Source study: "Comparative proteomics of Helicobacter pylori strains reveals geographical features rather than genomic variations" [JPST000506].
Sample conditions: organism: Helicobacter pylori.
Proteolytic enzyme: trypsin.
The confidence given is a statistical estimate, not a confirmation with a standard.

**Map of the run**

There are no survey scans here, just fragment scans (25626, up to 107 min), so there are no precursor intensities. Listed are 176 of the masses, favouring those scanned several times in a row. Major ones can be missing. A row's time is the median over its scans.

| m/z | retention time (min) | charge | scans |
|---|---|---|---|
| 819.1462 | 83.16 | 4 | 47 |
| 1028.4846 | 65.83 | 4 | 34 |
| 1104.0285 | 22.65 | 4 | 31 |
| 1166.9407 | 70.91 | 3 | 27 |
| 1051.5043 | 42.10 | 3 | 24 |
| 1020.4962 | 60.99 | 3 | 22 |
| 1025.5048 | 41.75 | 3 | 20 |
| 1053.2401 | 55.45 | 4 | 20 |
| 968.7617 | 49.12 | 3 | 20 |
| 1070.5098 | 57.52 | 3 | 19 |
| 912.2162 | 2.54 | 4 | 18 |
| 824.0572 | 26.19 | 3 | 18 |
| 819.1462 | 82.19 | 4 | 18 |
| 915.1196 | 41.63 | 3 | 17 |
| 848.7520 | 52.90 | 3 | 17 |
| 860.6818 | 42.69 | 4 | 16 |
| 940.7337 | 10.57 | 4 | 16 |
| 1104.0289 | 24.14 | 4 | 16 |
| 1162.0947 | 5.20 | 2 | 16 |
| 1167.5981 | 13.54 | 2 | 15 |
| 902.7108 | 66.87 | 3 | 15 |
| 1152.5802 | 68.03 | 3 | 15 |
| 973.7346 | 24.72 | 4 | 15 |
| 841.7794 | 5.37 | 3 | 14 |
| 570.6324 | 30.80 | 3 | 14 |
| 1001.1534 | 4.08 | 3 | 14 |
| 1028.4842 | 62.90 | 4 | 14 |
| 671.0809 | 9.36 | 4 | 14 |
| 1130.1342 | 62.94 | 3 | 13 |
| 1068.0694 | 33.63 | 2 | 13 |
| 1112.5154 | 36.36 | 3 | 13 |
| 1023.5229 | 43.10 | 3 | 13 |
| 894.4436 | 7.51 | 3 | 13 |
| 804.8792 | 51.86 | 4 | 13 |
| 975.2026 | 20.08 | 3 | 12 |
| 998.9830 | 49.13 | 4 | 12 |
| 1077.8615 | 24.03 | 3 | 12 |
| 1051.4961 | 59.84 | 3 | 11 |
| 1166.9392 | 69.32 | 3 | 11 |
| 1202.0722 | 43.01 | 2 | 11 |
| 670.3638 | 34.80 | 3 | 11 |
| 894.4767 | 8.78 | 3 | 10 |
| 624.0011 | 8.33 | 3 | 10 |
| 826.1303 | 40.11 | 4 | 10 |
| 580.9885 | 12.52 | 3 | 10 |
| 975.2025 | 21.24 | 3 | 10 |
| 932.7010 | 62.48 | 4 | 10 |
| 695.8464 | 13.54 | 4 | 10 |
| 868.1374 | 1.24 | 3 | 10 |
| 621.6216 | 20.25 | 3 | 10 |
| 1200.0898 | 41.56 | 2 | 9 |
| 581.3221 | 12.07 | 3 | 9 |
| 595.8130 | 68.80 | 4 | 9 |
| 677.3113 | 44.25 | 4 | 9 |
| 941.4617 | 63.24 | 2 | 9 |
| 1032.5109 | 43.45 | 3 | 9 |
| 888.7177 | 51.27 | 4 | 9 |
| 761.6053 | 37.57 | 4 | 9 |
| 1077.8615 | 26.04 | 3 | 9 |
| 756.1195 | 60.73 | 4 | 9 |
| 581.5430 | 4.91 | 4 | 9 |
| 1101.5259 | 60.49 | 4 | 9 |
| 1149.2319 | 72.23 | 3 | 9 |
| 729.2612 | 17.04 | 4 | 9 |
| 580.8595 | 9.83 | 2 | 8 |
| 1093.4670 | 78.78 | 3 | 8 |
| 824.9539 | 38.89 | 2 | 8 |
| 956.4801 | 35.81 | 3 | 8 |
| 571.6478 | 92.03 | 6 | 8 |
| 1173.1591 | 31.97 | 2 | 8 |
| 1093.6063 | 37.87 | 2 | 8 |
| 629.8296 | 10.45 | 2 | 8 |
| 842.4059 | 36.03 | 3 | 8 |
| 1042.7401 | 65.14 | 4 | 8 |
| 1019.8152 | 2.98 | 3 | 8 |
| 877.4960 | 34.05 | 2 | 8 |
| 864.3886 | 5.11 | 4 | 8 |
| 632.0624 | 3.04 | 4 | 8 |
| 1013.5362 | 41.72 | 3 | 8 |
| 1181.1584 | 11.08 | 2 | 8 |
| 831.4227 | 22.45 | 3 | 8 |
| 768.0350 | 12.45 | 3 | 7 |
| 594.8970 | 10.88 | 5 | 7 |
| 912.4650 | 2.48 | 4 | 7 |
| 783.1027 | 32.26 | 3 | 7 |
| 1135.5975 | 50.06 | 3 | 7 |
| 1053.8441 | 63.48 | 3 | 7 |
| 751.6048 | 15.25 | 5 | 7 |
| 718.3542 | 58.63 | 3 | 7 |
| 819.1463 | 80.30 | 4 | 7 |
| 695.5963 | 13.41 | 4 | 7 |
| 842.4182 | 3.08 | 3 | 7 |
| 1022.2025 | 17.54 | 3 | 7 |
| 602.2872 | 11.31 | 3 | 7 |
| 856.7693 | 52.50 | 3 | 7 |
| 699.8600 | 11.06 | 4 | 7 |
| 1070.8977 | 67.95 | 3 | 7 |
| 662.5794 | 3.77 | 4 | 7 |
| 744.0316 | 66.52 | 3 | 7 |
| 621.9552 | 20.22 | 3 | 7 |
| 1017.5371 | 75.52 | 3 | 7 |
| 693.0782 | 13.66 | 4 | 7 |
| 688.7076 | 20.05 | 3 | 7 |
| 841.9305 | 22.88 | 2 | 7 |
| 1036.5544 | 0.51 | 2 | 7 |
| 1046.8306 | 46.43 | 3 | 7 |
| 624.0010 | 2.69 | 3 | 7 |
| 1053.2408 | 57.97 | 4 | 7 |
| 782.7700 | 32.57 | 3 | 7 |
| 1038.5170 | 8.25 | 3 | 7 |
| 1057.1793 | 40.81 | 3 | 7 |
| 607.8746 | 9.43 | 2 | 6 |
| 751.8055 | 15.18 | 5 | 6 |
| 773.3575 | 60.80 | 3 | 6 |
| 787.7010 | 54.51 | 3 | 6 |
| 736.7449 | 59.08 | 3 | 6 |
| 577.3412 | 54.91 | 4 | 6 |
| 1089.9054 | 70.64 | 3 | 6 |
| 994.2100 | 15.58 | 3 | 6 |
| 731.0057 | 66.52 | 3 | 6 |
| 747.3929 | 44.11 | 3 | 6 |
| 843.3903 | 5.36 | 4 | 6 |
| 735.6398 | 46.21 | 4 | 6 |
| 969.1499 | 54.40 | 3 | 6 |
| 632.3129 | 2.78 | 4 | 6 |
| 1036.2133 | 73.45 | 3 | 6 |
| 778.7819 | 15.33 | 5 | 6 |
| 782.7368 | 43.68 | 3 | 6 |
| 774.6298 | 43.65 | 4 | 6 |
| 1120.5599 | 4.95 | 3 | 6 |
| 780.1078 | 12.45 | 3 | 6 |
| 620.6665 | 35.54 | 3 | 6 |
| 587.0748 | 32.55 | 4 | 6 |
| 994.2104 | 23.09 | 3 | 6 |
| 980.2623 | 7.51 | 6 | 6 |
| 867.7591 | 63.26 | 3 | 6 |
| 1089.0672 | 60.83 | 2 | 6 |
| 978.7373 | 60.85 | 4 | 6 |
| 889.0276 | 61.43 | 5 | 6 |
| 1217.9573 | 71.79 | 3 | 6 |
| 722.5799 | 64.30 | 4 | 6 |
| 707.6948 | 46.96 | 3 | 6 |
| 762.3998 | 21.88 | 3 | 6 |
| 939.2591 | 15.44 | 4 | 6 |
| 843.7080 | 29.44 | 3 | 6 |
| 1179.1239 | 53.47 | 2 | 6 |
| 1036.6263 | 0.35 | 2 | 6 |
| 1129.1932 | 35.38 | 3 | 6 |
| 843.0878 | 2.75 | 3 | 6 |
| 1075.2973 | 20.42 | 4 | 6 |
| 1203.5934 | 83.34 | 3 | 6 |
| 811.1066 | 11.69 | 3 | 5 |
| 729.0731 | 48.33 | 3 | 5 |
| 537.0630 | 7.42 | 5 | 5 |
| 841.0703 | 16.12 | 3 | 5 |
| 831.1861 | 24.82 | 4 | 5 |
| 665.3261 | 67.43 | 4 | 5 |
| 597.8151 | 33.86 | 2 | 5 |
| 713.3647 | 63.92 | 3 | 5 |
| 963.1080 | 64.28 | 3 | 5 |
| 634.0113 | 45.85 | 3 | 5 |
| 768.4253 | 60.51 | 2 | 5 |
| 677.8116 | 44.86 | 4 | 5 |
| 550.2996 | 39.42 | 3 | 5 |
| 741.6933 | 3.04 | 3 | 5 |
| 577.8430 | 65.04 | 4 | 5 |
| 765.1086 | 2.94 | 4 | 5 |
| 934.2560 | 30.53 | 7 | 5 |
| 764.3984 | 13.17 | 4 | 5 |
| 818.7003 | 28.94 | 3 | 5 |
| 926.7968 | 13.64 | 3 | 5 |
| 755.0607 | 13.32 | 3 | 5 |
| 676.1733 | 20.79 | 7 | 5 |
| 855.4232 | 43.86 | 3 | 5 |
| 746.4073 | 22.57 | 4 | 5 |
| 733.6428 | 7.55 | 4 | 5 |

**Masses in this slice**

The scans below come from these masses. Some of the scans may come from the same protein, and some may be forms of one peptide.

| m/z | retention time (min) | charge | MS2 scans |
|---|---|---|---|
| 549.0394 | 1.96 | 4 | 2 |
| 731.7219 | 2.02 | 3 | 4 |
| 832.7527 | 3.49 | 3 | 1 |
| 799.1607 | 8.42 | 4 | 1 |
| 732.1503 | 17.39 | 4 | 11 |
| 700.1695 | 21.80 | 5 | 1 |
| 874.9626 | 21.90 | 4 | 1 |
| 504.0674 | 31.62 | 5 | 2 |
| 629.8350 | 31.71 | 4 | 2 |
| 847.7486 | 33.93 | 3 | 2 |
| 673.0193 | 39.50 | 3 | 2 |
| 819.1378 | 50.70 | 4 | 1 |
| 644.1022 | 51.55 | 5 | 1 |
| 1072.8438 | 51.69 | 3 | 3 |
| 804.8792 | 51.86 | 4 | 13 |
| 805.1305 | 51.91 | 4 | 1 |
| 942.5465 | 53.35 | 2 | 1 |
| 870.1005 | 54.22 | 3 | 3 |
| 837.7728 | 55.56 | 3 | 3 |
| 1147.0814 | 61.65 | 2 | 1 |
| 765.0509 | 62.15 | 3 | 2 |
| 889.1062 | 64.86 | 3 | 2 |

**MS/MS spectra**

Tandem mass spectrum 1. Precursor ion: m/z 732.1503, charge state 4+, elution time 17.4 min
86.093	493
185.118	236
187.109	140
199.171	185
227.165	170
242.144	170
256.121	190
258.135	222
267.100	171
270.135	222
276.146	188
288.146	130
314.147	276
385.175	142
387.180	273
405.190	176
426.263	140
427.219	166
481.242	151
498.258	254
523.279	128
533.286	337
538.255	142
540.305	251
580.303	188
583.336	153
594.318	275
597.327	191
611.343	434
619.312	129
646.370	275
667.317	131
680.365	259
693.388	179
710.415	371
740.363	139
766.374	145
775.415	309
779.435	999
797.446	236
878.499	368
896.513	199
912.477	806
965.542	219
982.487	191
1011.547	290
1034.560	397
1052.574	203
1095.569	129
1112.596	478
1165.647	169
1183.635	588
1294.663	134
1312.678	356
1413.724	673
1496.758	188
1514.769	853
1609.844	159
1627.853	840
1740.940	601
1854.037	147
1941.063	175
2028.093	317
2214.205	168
Matches: none found
A peptide near this m/z would explain some peaks: IALQNAVSVSSLLLTTEATVHEIKEEK, charge 4, m/z 731.65; its peaks: b7 = 710.415, y6 = 775.415, y7 = 912.477, y8 = 1011.547, y9 = 1112.596, y10 = 1183.635, y11 = 1312.678, y12 = 1413.724, y13 = 1514.769, y14 = 1627.853, y15 = 1740.940, y17 = 1941.063, y18 = 2028.093

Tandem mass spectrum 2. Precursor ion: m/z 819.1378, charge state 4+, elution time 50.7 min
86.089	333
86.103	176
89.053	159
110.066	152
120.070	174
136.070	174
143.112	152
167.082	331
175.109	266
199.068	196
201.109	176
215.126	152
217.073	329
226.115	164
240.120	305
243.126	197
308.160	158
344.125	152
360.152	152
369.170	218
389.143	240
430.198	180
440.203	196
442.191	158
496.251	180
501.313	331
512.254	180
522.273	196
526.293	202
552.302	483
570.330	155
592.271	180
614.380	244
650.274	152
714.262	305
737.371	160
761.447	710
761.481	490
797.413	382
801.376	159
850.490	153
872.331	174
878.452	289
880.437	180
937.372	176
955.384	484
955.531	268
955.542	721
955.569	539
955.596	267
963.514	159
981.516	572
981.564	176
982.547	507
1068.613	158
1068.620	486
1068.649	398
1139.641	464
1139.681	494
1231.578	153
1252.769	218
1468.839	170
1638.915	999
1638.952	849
Matches:
* THADSSDSATLQNYIETMLDVPFGQYGK[Carbamidomethyl]K (30%)
* THADSSDSATLQNYIETMLDVPFGQYGKK[Carbamidomethyl] (5%)
* anything else (65%)
Source protein: Lon protease (lon, A0A6F8EKQ1), if the peptide is right
Assigned peaks (best match): b7 = 714.262, b9 = 872.331, b10-H2O = 955.384, y8 = 981.516

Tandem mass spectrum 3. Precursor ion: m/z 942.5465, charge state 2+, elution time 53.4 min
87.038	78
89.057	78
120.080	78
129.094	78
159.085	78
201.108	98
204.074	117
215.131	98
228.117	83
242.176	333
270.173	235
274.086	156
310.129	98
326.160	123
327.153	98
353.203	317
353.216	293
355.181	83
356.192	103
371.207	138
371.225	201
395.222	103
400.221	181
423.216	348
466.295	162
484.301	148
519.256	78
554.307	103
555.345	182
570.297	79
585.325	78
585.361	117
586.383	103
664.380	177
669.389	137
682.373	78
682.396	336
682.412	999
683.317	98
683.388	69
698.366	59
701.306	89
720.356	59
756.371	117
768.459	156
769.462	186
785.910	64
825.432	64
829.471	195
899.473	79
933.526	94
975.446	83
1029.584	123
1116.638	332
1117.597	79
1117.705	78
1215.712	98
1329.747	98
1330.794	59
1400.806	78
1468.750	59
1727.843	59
Matches:
* [Carbamidomethyl]-VITLANVSSLFPPDLIK (75%)
* anything else (25%)
Source protein: Lon protease (lon, A0A6F8EKQ1), if the peptide is right
Assigned peaks: imm. F = 120.080, b3-H2O = 353.216, b3 = 371.225, internal TLAN = 400.221, b4-H2O = 466.295, b5 = 555.345, y5 = 585.361, b6 = 669.389, y6 = 682.412, b7 = 768.459, y7 = 829.471, parent-H2O(2+) = 933.526, y9 = 1029.584, y10 = 1116.638, y11 = 1215.712, y12 = 1329.747, y13 = 1400.806

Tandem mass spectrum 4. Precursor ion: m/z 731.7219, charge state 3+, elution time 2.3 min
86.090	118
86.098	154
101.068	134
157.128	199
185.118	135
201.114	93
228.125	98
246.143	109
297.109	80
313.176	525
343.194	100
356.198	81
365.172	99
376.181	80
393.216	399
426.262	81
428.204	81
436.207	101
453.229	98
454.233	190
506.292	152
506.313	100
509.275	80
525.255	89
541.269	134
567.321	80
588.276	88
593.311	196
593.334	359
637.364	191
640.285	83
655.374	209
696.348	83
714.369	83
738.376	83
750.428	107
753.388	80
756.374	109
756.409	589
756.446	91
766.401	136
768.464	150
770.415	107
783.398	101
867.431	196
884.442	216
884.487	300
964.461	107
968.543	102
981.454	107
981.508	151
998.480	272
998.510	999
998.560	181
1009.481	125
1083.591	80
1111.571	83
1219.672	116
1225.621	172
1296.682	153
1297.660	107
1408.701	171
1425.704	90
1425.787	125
Matches:
* AIQLGTAIEANINQYSIFAR (60%)
* AIQLGTAIEANINQYSLFAR (35%)
Source protein: Aspartyl/glutamyl-tRNA(Asn/Gln) amidotransferase subunit B (gatB, O25372)
Assigned peaks (best match): imm. L/I = 86.098, y4 = 506.313, b6-NH3 = 567.321, y5 = 593.334, b7-H2O = 637.364, b7 = 655.374, y6 = 756.409, b8 = 768.464, y7-NH3 = 867.431, y16(2+) = 884.442, b10 = 968.543, y8 = 998.510, y9 = 1111.571, y10 = 1225.621, y11 = 1296.682, y12-NH3 = 1408.701, y12 = 1425.704

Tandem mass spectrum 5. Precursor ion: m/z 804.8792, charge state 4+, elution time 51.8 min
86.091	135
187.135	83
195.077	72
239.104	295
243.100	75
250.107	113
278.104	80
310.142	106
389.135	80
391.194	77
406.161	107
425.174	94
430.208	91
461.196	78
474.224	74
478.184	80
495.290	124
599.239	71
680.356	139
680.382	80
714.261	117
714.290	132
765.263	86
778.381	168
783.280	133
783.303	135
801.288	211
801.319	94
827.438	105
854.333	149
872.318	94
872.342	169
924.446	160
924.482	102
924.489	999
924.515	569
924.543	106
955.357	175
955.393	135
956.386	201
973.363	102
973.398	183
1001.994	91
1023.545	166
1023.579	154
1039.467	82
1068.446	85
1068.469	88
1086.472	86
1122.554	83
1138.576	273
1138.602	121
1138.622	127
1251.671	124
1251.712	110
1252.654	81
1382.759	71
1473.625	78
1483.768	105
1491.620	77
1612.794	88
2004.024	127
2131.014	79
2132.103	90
Matches:
* THADSSDSATLQNYIETMLDVPFGQYGKK (99%)
Source protein: Lon protease (lon, A0A6F8EKQ1)
Assigned peaks: internal NYI = 391.194, b4 = 425.174, internal PFGQ = 430.208, b10-H2O(2+) = 478.184, y4 = 495.290, b6 = 599.239, y6 = 680.382, b7 = 714.261, b8-H2O = 783.280, b8 = 801.288, y7 = 827.438, b9-H2O = 854.333, b9 = 872.342, y8 = 924.489, b10-H2O = 955.393, b10 = 973.398, y17(2+) = 1001.994, y9 = 1023.545, b11-H2O = 1068.469, b11 = 1086.472, y19(2+) = 1122.554, y10 = 1138.602, y11 = 1251.671, b14-H2O = 1473.625, y13 = 1483.768, b14 = 1491.620, y14 = 1612.794, y18 = 2131.014

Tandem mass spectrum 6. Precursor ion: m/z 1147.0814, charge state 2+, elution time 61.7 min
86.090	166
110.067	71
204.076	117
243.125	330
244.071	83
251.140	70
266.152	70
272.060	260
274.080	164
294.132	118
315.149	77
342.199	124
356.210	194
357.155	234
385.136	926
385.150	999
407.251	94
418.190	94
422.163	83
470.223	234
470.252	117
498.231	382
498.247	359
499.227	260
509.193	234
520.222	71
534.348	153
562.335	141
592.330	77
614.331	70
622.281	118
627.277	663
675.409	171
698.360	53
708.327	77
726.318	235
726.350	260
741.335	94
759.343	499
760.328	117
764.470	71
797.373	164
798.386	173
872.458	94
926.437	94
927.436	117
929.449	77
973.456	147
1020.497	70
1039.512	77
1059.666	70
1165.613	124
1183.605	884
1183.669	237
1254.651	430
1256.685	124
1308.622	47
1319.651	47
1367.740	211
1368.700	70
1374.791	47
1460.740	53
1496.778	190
Matches:
* [Gln->pyro-Glu]-QC[Carbamidomethyl]LLEAAELVPITLHLSC[Carbamidomethyl]DK (90%)
Source protein: a variant or close relative of Exonuclease (BB406_02175, A0AAE5NZJ4)
Assigned peaks: a2 = 244.071, internal ELV = 342.199, a3 = 357.155, b3 = 385.150, y3 = 422.163, b4 = 498.231, y4 = 509.193, y5 = 622.281, b5 = 627.277, internal PITLHL = 675.409, y6-H2O = 741.335, y6 = 759.343, y8 = 973.456, y10-H2O = 1165.613, y10 = 1183.605

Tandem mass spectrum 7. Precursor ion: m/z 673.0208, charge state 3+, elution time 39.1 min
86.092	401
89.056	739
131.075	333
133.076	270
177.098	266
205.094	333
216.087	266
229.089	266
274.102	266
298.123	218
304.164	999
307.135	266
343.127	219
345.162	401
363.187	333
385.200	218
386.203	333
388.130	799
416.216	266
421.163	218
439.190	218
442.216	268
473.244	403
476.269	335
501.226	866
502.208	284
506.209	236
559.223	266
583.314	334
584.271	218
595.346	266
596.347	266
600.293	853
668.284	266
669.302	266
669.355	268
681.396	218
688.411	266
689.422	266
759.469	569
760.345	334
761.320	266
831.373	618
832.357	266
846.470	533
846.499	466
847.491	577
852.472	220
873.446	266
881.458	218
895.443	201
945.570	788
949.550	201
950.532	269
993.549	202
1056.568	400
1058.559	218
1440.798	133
Matches:
* [Carbamidomethyl]-TGDGLVC[Carbamidomethyl]ALQVSALVLESK (55%)
* anything else (45%)
Source protein: Phosphoglucosamine mutase (glmM, P25177), if the peptide is right
Assigned peaks: y3 = 363.187, internal QVSA = 386.203, y4 = 476.269, b5 = 501.226, b6 = 600.293, y6 = 688.411, y7 = 759.469, b8 = 831.373, y8 = 846.499, y9 = 945.570

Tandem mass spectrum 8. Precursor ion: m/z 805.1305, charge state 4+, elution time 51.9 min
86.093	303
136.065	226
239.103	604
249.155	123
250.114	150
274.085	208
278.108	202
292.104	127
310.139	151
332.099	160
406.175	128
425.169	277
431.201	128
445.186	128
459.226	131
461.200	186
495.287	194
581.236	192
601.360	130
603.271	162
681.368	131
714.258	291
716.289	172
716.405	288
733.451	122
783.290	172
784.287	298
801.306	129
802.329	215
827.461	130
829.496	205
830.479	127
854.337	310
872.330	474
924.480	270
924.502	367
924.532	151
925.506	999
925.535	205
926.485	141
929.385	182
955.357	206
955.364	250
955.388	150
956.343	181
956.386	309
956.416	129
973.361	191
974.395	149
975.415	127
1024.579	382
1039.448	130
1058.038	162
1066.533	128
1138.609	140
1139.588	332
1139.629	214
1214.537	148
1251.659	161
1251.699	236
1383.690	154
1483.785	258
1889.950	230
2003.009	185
Matches:
* THADSSDSATLQNYIETMLDVPFGQYGKK with an M+1 precursor (50%)
* THADSSDSATLQN[Deamidated]YIETMLDVPFGQYGKK (15%)
* anything else (35%)
Source protein: Lon protease (lon, A0A6F8EKQ1), if the peptide is right
Assigned peaks (best match): internal QNY = 406.175, internal DVPF = 459.226, y4 = 495.287, b6-H2O = 581.236, b7 = 714.258, b8-H2O = 783.290, b8-H2O iso1 = 784.287, b8 = 801.306, y7 = 827.461, b9-H2O = 854.337, b9 = 872.330, y8 = 924.502, y8 iso1 = 925.506, b10-H2O = 955.364, y10 = 1138.609, b12 = 1214.537, y11 = 1251.659, y13 = 1483.785, y17 = 2003.009

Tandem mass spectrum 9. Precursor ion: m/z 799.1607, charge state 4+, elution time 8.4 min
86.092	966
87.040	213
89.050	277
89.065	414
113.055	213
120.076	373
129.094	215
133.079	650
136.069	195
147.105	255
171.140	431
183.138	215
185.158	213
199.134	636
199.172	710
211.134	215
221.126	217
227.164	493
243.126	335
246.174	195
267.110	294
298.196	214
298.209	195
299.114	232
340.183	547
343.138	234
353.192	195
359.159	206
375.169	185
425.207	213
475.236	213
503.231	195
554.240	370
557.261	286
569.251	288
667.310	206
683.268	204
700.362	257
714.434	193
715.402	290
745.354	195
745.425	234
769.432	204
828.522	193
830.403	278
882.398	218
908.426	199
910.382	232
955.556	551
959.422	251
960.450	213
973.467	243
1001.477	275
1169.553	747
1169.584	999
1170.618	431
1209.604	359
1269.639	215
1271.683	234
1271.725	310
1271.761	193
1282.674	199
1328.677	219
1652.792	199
Matches:
* ILEPAKENEQGFLEAQIIPIEYLEYDK with an M+1 precursor (75%)
* anything else (25%)
Source protein: Lon protease (lon, A0A6F8EKQ1), if the peptide is right
Assigned peaks: y3 = 425.207, y4 = 554.240, y6 = 830.403, y7 = 959.422, y9 = 1169.584, b11 = 1209.604, y10 = 1282.674, b15-NH3 = 1652.792

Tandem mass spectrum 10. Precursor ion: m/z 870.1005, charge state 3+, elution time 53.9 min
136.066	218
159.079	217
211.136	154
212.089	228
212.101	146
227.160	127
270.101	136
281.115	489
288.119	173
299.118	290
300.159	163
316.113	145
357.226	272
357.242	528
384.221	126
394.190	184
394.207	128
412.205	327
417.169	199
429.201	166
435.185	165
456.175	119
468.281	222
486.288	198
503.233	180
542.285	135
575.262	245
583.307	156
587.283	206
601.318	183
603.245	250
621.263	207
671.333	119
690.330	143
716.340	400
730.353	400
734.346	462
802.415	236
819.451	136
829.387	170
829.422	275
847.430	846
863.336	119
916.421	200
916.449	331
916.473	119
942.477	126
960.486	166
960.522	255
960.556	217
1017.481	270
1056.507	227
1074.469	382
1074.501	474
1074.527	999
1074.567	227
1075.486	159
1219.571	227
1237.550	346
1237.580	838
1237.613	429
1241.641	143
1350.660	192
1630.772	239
Matches:
* FGTEWIILPNSLYGTWEDEPIK (60%)
* FGTEWIILPNSLYGTWEDEPLK (35%)
Source protein: 5'-nucleotidase, lipoprotein e(P4) family (HGK51_06145, A0ABD7CDB6)
Assigned peaks (best match): internal PN = 212.101, internal GTE = 288.119, y3 = 357.242, b4-H2O = 417.169, b4 = 435.185, y4-H2O = 468.281, y4 = 486.288, y5-H2O = 583.307, y5 = 601.318, b5-H2O = 603.245, b5 = 621.263, b6-H2O = 716.340, y6 = 730.353, b6 = 734.346, b7-H2O = 829.422, b7 = 847.430, y7 = 916.449, b8 = 960.522, y8 = 1017.481, y9-H2O = 1056.507, y9 = 1074.501, y10-H2O = 1219.571, y10 = 1237.580, y11 = 1350.660, y14-H2O = 1630.772

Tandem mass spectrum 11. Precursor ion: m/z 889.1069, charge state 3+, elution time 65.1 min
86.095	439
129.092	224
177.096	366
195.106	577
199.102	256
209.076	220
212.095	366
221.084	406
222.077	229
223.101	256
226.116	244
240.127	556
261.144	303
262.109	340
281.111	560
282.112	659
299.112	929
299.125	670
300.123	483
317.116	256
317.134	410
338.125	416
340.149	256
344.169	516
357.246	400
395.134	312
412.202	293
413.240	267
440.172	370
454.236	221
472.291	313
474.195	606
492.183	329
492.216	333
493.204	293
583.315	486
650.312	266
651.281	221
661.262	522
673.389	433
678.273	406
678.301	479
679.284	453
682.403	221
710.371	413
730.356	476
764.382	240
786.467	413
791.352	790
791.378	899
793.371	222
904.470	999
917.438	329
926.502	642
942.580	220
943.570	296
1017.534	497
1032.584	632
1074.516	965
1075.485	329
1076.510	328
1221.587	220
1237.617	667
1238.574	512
Matches:
* [Carbamidomethyl]-FGTEWIILPNSLYGTWEDEPIK (30%)
* [Carbamidomethyl]-FGTEWIILPNSLYGTWEDEPLK (10%)
* anything else (60%)
Source protein: 5'-nucleotidase, lipoprotein e(P4) family (HGK51_06145, A0ABD7CDB6), if the peptide is right
Assigned peaks (best match): imm. L/I = 86.095, y3 = 357.246, b4-H2O = 474.195, b4 = 492.216, y5-H2O = 583.315, b5 = 678.301, y6 = 730.356, b6 = 791.378, b7 = 904.470, b8 = 1017.534, y9 = 1074.516

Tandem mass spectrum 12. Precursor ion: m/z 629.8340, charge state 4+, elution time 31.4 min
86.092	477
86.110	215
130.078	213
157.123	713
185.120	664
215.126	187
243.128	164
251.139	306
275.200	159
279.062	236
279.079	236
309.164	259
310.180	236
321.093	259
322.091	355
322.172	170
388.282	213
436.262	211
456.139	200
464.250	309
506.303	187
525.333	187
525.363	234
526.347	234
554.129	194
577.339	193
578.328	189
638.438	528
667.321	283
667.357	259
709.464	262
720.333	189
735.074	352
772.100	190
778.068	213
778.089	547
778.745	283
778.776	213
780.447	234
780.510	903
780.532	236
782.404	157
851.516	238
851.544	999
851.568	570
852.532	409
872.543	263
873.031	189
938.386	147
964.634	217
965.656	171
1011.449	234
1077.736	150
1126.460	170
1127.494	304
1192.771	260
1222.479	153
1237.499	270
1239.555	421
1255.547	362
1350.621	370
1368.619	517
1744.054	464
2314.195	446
Matches:
* ALEDNDDPNRIADLIAAALHLKK (90%)
Source protein: Lon protease (lon, A0A6F8EKQ1)
Assigned peaks: y5 = 638.438, internal PNRIAD = 667.357, y6 = 709.464, b13(2+) = 720.333, y20(3+) = 735.074, y21(3+) = 778.089, y7 = 780.510, y8 = 851.544, y16(2+) = 872.543, y9 = 964.634, y10 = 1077.736, y16 = 1744.054, y21-H2O = 2314.195

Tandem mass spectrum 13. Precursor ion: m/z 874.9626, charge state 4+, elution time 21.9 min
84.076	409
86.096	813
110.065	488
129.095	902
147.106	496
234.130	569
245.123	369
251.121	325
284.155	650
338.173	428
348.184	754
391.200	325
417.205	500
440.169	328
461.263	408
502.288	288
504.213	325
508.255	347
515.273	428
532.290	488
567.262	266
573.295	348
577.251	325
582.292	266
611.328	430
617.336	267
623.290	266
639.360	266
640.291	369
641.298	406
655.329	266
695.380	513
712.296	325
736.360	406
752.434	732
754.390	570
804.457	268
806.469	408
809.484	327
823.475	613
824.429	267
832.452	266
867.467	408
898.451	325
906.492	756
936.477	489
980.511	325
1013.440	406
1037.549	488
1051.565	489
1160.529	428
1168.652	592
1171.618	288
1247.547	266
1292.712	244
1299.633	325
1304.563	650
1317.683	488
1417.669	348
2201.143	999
Matches:
* STLLSHLATMLKPDSGTISLLEHQDIYALNSK (85%)
* anything else (15%)
Source protein: ABC transporter ATP-binding protein (BB451_02745, A0AB73QHT4)
Assigned peaks: imm. L/I = 86.096, b3-H2O = 284.155, y3 = 348.184, y4 = 461.263, b5 = 502.288, internal LEHQ = 508.255, y13(3+) = 515.273, b6 = 639.360, y6 = 695.380, b7 = 752.434, b8 = 823.475, b9-H2O = 906.492, b10-H2O = 1037.549, y9 = 1051.565, b11 = 1168.652, y11-H2O = 1299.633, y20 = 2201.143

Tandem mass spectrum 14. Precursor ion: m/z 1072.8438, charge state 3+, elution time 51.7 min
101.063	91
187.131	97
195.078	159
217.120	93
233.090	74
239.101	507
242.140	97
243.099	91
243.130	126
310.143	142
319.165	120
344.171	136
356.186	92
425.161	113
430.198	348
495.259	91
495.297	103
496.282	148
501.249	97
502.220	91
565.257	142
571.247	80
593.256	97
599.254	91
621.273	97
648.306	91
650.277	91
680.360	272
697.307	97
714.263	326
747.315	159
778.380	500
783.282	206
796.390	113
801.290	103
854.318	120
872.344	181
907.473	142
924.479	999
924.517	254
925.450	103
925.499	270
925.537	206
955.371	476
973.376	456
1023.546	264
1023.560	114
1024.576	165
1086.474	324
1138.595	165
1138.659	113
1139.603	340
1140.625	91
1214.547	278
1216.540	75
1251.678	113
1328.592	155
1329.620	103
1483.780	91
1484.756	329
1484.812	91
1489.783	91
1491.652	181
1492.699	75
The same neutral mass as scan 5, at another charge and at about the same time. The peaks in common include that scan's b11, b14, y4, y8, y9, y10, y11 and y13.
Matches:
* THADSSDSATLQNYIETMLDVPFGQYGKK (98%)
Source protein: Lon protease (lon, A0A6F8EKQ1)
Assigned peaks: y4 = 495.297, a6 = 571.247, b6 = 599.254, y6 = 680.360, b7 = 714.263, b8-H2O = 783.282, b8 = 801.290, b9-H2O = 854.318, b9 = 872.344, y8-NH3 = 907.473, y8 = 924.479, b10-H2O = 955.371, b10 = 973.376, y9 = 1023.560, b11 = 1086.474, y10 = 1138.595, b12 = 1214.547, y11 = 1251.678, b13 = 1328.592, y13 = 1483.780, b14 = 1491.652

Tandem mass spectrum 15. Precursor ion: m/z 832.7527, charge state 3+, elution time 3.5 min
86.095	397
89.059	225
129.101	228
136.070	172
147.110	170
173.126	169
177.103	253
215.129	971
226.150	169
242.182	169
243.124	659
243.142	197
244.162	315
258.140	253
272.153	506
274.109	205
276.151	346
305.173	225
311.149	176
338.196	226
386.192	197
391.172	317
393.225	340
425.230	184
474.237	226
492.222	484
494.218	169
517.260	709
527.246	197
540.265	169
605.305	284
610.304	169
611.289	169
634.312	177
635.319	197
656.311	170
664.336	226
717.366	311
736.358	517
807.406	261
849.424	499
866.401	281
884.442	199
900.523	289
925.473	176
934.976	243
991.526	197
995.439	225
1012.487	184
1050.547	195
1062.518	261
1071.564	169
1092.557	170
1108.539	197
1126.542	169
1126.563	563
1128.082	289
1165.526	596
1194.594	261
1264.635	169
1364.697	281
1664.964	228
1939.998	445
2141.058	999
Matches:
* ELISNASDALDKLNYLMLTDEK (99%)
Source protein: a variant or close relative of Chaperone protein HtpG (htpG, P56116)
Assigned peaks: imm. L/I = 86.095, y1-H2O = 129.101, y1 = 147.110, y2-H2O = 258.140, y2 = 276.151, y3 = 391.172, y7(2+) = 425.230, y4 = 492.222, b5-NH3 = 540.265, y5 = 605.305, b6-H2O = 610.304, b6-NH3 = 611.289, y6 = 736.358, y7 = 849.424, y16(2+) = 934.976, y8 = 1012.487, y19-NH3(2+) = 1062.518, y9-H2O = 1108.539, y9 = 1126.542, y17 = 1939.998, y19 = 2141.058

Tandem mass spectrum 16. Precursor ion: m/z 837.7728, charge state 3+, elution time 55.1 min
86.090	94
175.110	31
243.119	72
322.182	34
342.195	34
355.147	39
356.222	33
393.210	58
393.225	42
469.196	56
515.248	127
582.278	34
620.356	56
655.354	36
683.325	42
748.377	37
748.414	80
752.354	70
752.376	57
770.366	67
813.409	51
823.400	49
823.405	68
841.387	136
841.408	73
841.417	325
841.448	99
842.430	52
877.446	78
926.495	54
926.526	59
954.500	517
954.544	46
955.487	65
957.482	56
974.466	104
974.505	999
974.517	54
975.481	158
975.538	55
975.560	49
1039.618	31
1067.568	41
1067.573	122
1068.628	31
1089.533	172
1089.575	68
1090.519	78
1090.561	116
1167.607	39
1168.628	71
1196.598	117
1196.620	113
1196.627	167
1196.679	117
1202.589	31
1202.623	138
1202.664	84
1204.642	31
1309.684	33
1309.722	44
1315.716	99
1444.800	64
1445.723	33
Matches:
* SVRGDPASALLEILDPEQNIAFR (99%)
Source protein: Lon protease (lon, A0A6F8EKQ1)
Assigned peaks: y2 = 322.182, y3 = 393.225, b5 = 515.248, y5 = 620.356, b13(2+) = 655.354, y6 = 748.414, b8-H2O = 752.376, b8 = 770.366, b9-H2O = 823.405, b9 = 841.417, y7 = 877.446, b10 = 954.500, y8-NH3 = 957.482, y8 = 974.505, b11 = 1067.573, y9 = 1089.533, a12 = 1168.628, b12 = 1196.627, y10 = 1202.623, b13 = 1309.722, y11 = 1315.716

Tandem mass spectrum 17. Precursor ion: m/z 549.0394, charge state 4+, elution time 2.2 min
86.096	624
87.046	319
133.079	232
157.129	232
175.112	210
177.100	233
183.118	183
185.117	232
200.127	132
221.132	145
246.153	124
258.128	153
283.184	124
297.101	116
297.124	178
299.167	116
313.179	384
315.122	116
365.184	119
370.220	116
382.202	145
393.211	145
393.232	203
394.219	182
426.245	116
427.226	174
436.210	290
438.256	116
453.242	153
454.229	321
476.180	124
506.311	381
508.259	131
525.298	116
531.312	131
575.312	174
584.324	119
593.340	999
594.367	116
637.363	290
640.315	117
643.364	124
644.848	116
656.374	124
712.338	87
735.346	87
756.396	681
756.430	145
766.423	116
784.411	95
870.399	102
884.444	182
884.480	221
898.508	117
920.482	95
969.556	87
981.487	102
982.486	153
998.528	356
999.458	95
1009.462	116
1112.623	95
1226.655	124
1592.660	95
Matches:
* AIQLGTAIEANINQYSIFAR (55%)
* AIQLGTAIEANINQYSLFAR (35%)
Source protein: Aspartyl/glutamyl-tRNA(Asn/Gln) amidotransferase subunit B (gatB, O25372)
Assigned peaks (best match): imm. L/I = 86.096, y2 = 246.153, y3 = 393.232, y4 = 506.311, y5 = 593.340, b7-H2O = 637.363, y11-NH3(2+) = 640.315, y6 = 756.396, y16(2+) = 884.444, y7 = 884.480, y8-NH3 = 981.487

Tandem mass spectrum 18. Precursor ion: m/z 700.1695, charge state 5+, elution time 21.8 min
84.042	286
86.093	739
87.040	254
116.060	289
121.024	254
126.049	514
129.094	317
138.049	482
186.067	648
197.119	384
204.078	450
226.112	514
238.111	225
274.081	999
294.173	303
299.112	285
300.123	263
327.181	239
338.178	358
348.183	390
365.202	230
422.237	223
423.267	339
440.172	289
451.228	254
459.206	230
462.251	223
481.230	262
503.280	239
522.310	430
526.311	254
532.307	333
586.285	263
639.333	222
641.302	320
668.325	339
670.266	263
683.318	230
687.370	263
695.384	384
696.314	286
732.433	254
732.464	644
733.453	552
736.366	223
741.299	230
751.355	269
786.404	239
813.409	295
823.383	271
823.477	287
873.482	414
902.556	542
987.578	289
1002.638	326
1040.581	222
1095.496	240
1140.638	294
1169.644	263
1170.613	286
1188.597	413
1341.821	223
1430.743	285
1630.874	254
Same neutral mass as scan 13, at another charge and at about the same time. Recurring here: scan 13's b8, y3 and y6.
Matches:
* STLLSHLATMLKPDSGTISLLEHQDIYALNSK (85%)
* anything else (15%)
Source protein: ABC transporter ATP-binding protein (BB451_02745, A0AB73QHT4)
Assigned peaks: y3 = 348.183, y8(2+) = 462.251, y5 = 532.307, y10-NH3(2+) = 586.285, b6 = 639.333, y6 = 695.384, b8 = 823.477, y10-H2O = 1170.613, y10 = 1188.597, y12 = 1430.743, y14 = 1630.874

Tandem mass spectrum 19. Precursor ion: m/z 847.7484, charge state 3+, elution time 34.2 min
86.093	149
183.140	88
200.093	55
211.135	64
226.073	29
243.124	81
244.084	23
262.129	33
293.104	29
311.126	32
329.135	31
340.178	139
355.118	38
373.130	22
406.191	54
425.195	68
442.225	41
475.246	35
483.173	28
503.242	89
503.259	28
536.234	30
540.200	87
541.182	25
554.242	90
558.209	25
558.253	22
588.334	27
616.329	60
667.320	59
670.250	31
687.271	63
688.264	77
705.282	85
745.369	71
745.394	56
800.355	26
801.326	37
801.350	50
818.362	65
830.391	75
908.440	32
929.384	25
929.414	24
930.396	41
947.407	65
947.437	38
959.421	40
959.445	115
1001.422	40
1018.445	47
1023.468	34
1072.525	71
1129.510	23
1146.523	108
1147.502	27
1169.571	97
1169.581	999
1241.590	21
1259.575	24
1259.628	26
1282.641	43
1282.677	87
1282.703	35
Matches:
* ENEQGFLEAQIIPIEYLEYDK (99%)
Source protein: Lon protease (lon, A0A6F8EKQ1)
Assigned peaks: imm. L/I = 86.093, b3-H2O = 355.118, b3 = 373.130, y3 = 425.195, internal LEAQ = 442.225, b4-H2O = 483.173, y4-H2O = 536.234, b5-H2O = 540.200, b5-NH3 = 541.182, y4 = 554.242, b5 = 558.209, internal PIEYL = 616.329, y5 = 667.320, b6-H2O = 687.271, b6-NH3 = 688.264, b6 = 705.282, internal PIEYLE = 745.369, b7-H2O = 800.355, b7-NH3 = 801.350, b7 = 818.362, y6 = 830.391, b8-H2O = 929.414, b8-NH3 = 930.396, b8 = 947.407, y7 = 959.445, b9-NH3 = 1001.422, b9 = 1018.445, y8 = 1072.525, b10 = 1146.523, y9 = 1169.571, b11-H2O = 1241.590, b11 = 1259.575, y10 = 1282.641

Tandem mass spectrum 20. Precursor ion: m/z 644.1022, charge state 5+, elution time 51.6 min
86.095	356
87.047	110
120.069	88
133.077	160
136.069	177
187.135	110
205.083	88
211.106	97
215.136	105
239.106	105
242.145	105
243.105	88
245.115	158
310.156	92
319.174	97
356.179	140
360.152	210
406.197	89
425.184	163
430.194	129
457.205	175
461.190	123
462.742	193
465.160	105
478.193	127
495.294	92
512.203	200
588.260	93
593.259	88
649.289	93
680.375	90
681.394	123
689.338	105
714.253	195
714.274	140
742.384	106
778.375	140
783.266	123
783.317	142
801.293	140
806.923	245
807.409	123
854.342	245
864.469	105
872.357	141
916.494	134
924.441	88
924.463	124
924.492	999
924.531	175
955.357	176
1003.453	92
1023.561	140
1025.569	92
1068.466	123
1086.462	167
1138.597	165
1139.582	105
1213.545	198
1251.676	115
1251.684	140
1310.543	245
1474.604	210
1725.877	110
The same neutral mass as scan 5, in a different charge state and at about the same time. The peaks in common include scan 5's b8, b11, y4, y6, y8, y9, y10 and y11.
Matches:
* THADSSDSATLQNYIETMLDVPFGQYGKK (99%)
Source protein: Lon protease (lon, A0A6F8EKQ1)
Assigned peaks: imm. L/I = 86.095, b3 = 310.156, internal YIE = 406.197, b4 = 425.184, y8(2+) = 462.742, b10-H2O(2+) = 478.193, y4 = 495.294, b5 = 512.203, y6 = 680.375, b7 = 714.274, y13(2+) = 742.384, b8 = 801.293, b9-H2O = 854.342, y8 = 924.492, b10-H2O = 955.357, y9 = 1023.561, b11-H2O = 1068.466, b11 = 1086.462, y10 = 1138.597, y11 = 1251.676, b13-H2O = 1310.543, b14-NH3 = 1474.604, y15 = 1725.877

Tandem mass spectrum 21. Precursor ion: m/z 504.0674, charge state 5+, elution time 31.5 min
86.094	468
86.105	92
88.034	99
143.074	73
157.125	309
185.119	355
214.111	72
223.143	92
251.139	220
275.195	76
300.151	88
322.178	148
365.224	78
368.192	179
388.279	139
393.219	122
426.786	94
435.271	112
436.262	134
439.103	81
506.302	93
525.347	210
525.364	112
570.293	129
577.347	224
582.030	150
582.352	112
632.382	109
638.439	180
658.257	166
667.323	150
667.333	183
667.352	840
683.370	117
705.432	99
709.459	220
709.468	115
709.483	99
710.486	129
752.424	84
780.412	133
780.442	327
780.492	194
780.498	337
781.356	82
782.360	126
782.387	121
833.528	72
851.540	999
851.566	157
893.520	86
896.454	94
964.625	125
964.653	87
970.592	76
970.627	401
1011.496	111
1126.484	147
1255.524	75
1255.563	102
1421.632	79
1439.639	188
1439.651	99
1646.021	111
Same neutral mass as scan 12, at another charge and at about the same time. Shared peaks include that scan's y5, y6, y7, y8 and y9.
Matches:
* ALEDNDDPNRIADLIAAALHLKK (90%)
Source protein: Lon protease (lon, A0A6F8EKQ1)
Assigned peaks: imm. L/I = 86.094, internal IAD = 300.151, internal ALHL = 435.271, y4 = 525.347, y16(3+) = 582.030, y12(2+) = 632.382, y5 = 638.439, b6 = 658.257, internal PNRIAD = 667.352, y6 = 709.468, y7 = 780.498, y8 = 851.540, y9 = 964.625, b13-H2O = 1421.632, b13 = 1439.639

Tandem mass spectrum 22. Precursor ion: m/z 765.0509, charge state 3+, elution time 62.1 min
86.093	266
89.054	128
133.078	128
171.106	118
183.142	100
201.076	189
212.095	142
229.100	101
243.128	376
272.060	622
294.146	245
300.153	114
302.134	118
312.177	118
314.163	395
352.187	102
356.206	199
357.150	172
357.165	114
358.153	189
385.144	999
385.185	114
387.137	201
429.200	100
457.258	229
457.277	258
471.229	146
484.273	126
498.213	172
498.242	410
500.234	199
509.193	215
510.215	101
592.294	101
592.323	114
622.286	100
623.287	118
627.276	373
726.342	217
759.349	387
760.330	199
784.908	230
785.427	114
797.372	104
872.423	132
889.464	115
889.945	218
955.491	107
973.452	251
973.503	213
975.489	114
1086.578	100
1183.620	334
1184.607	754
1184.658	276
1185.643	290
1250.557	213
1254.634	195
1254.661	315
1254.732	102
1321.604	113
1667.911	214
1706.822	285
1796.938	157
The same neutral mass as scan 6, in a different charge state and at about the same time. Recurring here: scan 6's b4, b5, y4, y5, y6 and y10.
Matches:
* [Gln->pyro-Glu]-QC[Carbamidomethyl]LLEAAELVPITLHLSC[Carbamidomethyl]DK (90%)
Source protein: a variant or close relative of Exonuclease (BB406_02175, A0AAE5NZJ4)
Assigned peaks: a3 = 357.165, b4 = 498.242, y4 = 509.193, y5 = 622.286, b5 = 627.276, y6 = 759.349, y7 = 872.423, y16-H2O(2+) = 889.464, y16-NH3(2+) = 889.945, y9 = 1086.578, y10 = 1183.620

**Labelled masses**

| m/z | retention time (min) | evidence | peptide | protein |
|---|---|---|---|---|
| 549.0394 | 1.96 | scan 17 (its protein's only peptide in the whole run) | AIQLGTAIEANINQYSIFAR (I or L uncertain) | gatB (rests on one peptide) |
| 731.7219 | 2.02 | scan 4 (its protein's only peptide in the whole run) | AIQLGTAIEANINQYSIFAR (I or L uncertain) | gatB (rests on one peptide) |
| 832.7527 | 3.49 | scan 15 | ELISNASDALDKLNYLMLTDEK | a variant or close relative of htpG |
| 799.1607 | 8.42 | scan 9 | ILEPAKENEQGFLEAQIIPIEYLEYDK with an M+1 precursor (uncertain) | lon, if the peptide is right |
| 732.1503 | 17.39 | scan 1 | unlabelled | - |
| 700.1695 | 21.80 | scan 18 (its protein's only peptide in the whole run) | STLLSHLATMLKPDSGTISLLEHQDIYALNSK | ABC transporter ATP-binding protein (A0AB73QHT4) (rests on one peptide) |
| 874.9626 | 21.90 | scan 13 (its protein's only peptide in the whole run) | STLLSHLATMLKPDSGTISLLEHQDIYALNSK | ABC transporter ATP-binding protein (A0AB73QHT4) (rests on one peptide) |
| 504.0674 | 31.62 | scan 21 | ALEDNDDPNRIADLIAAALHLKK | lon |
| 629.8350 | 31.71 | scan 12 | ALEDNDDPNRIADLIAAALHLKK | lon |
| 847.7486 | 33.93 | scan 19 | ENEQGFLEAQIIPIEYLEYDK | lon |
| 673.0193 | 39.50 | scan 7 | [Carbamidomethyl]-TGDGLVC[Carbamidomethyl]ALQVSALVLESK (uncertain) | glmM, if the peptide is right |
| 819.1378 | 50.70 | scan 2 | THADSSDSATLQNYIETMLDVPFGQYGK[Carbamidomethyl]K (only a guess) | lon, if the peptide is right |
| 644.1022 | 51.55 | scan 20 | THADSSDSATLQNYIETMLDVPFGQYGKK | lon |
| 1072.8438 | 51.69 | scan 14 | THADSSDSATLQNYIETMLDVPFGQYGKK | lon |
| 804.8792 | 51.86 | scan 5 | THADSSDSATLQNYIETMLDVPFGQYGKK | lon |
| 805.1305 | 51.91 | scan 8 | THADSSDSATLQNYIETMLDVPFGQYGKK with an M+1 precursor (only a guess) | lon, if the peptide is right |
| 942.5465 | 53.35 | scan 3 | [Carbamidomethyl]-VITLANVSSLFPPDLIK (uncertain) | lon, if the peptide is right |
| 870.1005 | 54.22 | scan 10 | FGTEWIILPNSLYGTWEDEPIK (I or L uncertain) | 5'-nucleotidase, lipoprotein e(P4) family (A0ABD7CDB6) |
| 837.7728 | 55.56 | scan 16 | SVRGDPASALLEILDPEQNIAFR | lon |
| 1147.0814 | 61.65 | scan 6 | [Gln->pyro-Glu]-QC[Carbamidomethyl]LLEAAELVPITLHLSC[Carbamidomethyl]DK | a variant or close relative of Exonuclease (A0AAE5NZJ4) |
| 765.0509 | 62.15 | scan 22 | [Gln->pyro-Glu]-QC[Carbamidomethyl]LLEAAELVPITLHLSC[Carbamidomethyl]DK | a variant or close relative of Exonuclease (A0AAE5NZJ4) |
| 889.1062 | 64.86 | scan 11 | [Carbamidomethyl]-FGTEWIILPNSLYGTWEDEPIK (only a guess) | 5'-nucleotidase, lipoprotein e(P4) family (A0ABD7CDB6), if the peptide is right |

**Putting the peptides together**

- Scans 5, 12, 14, 16, 19, 20 and 21: 4 peptides of Lon protease (lon, A0A6F8EKQ1). These scans cover residues 102-122, 153-175, 281-309 and 442-464 of its 834 residues. Scans 2, 3, 8 and 9 may belong here too.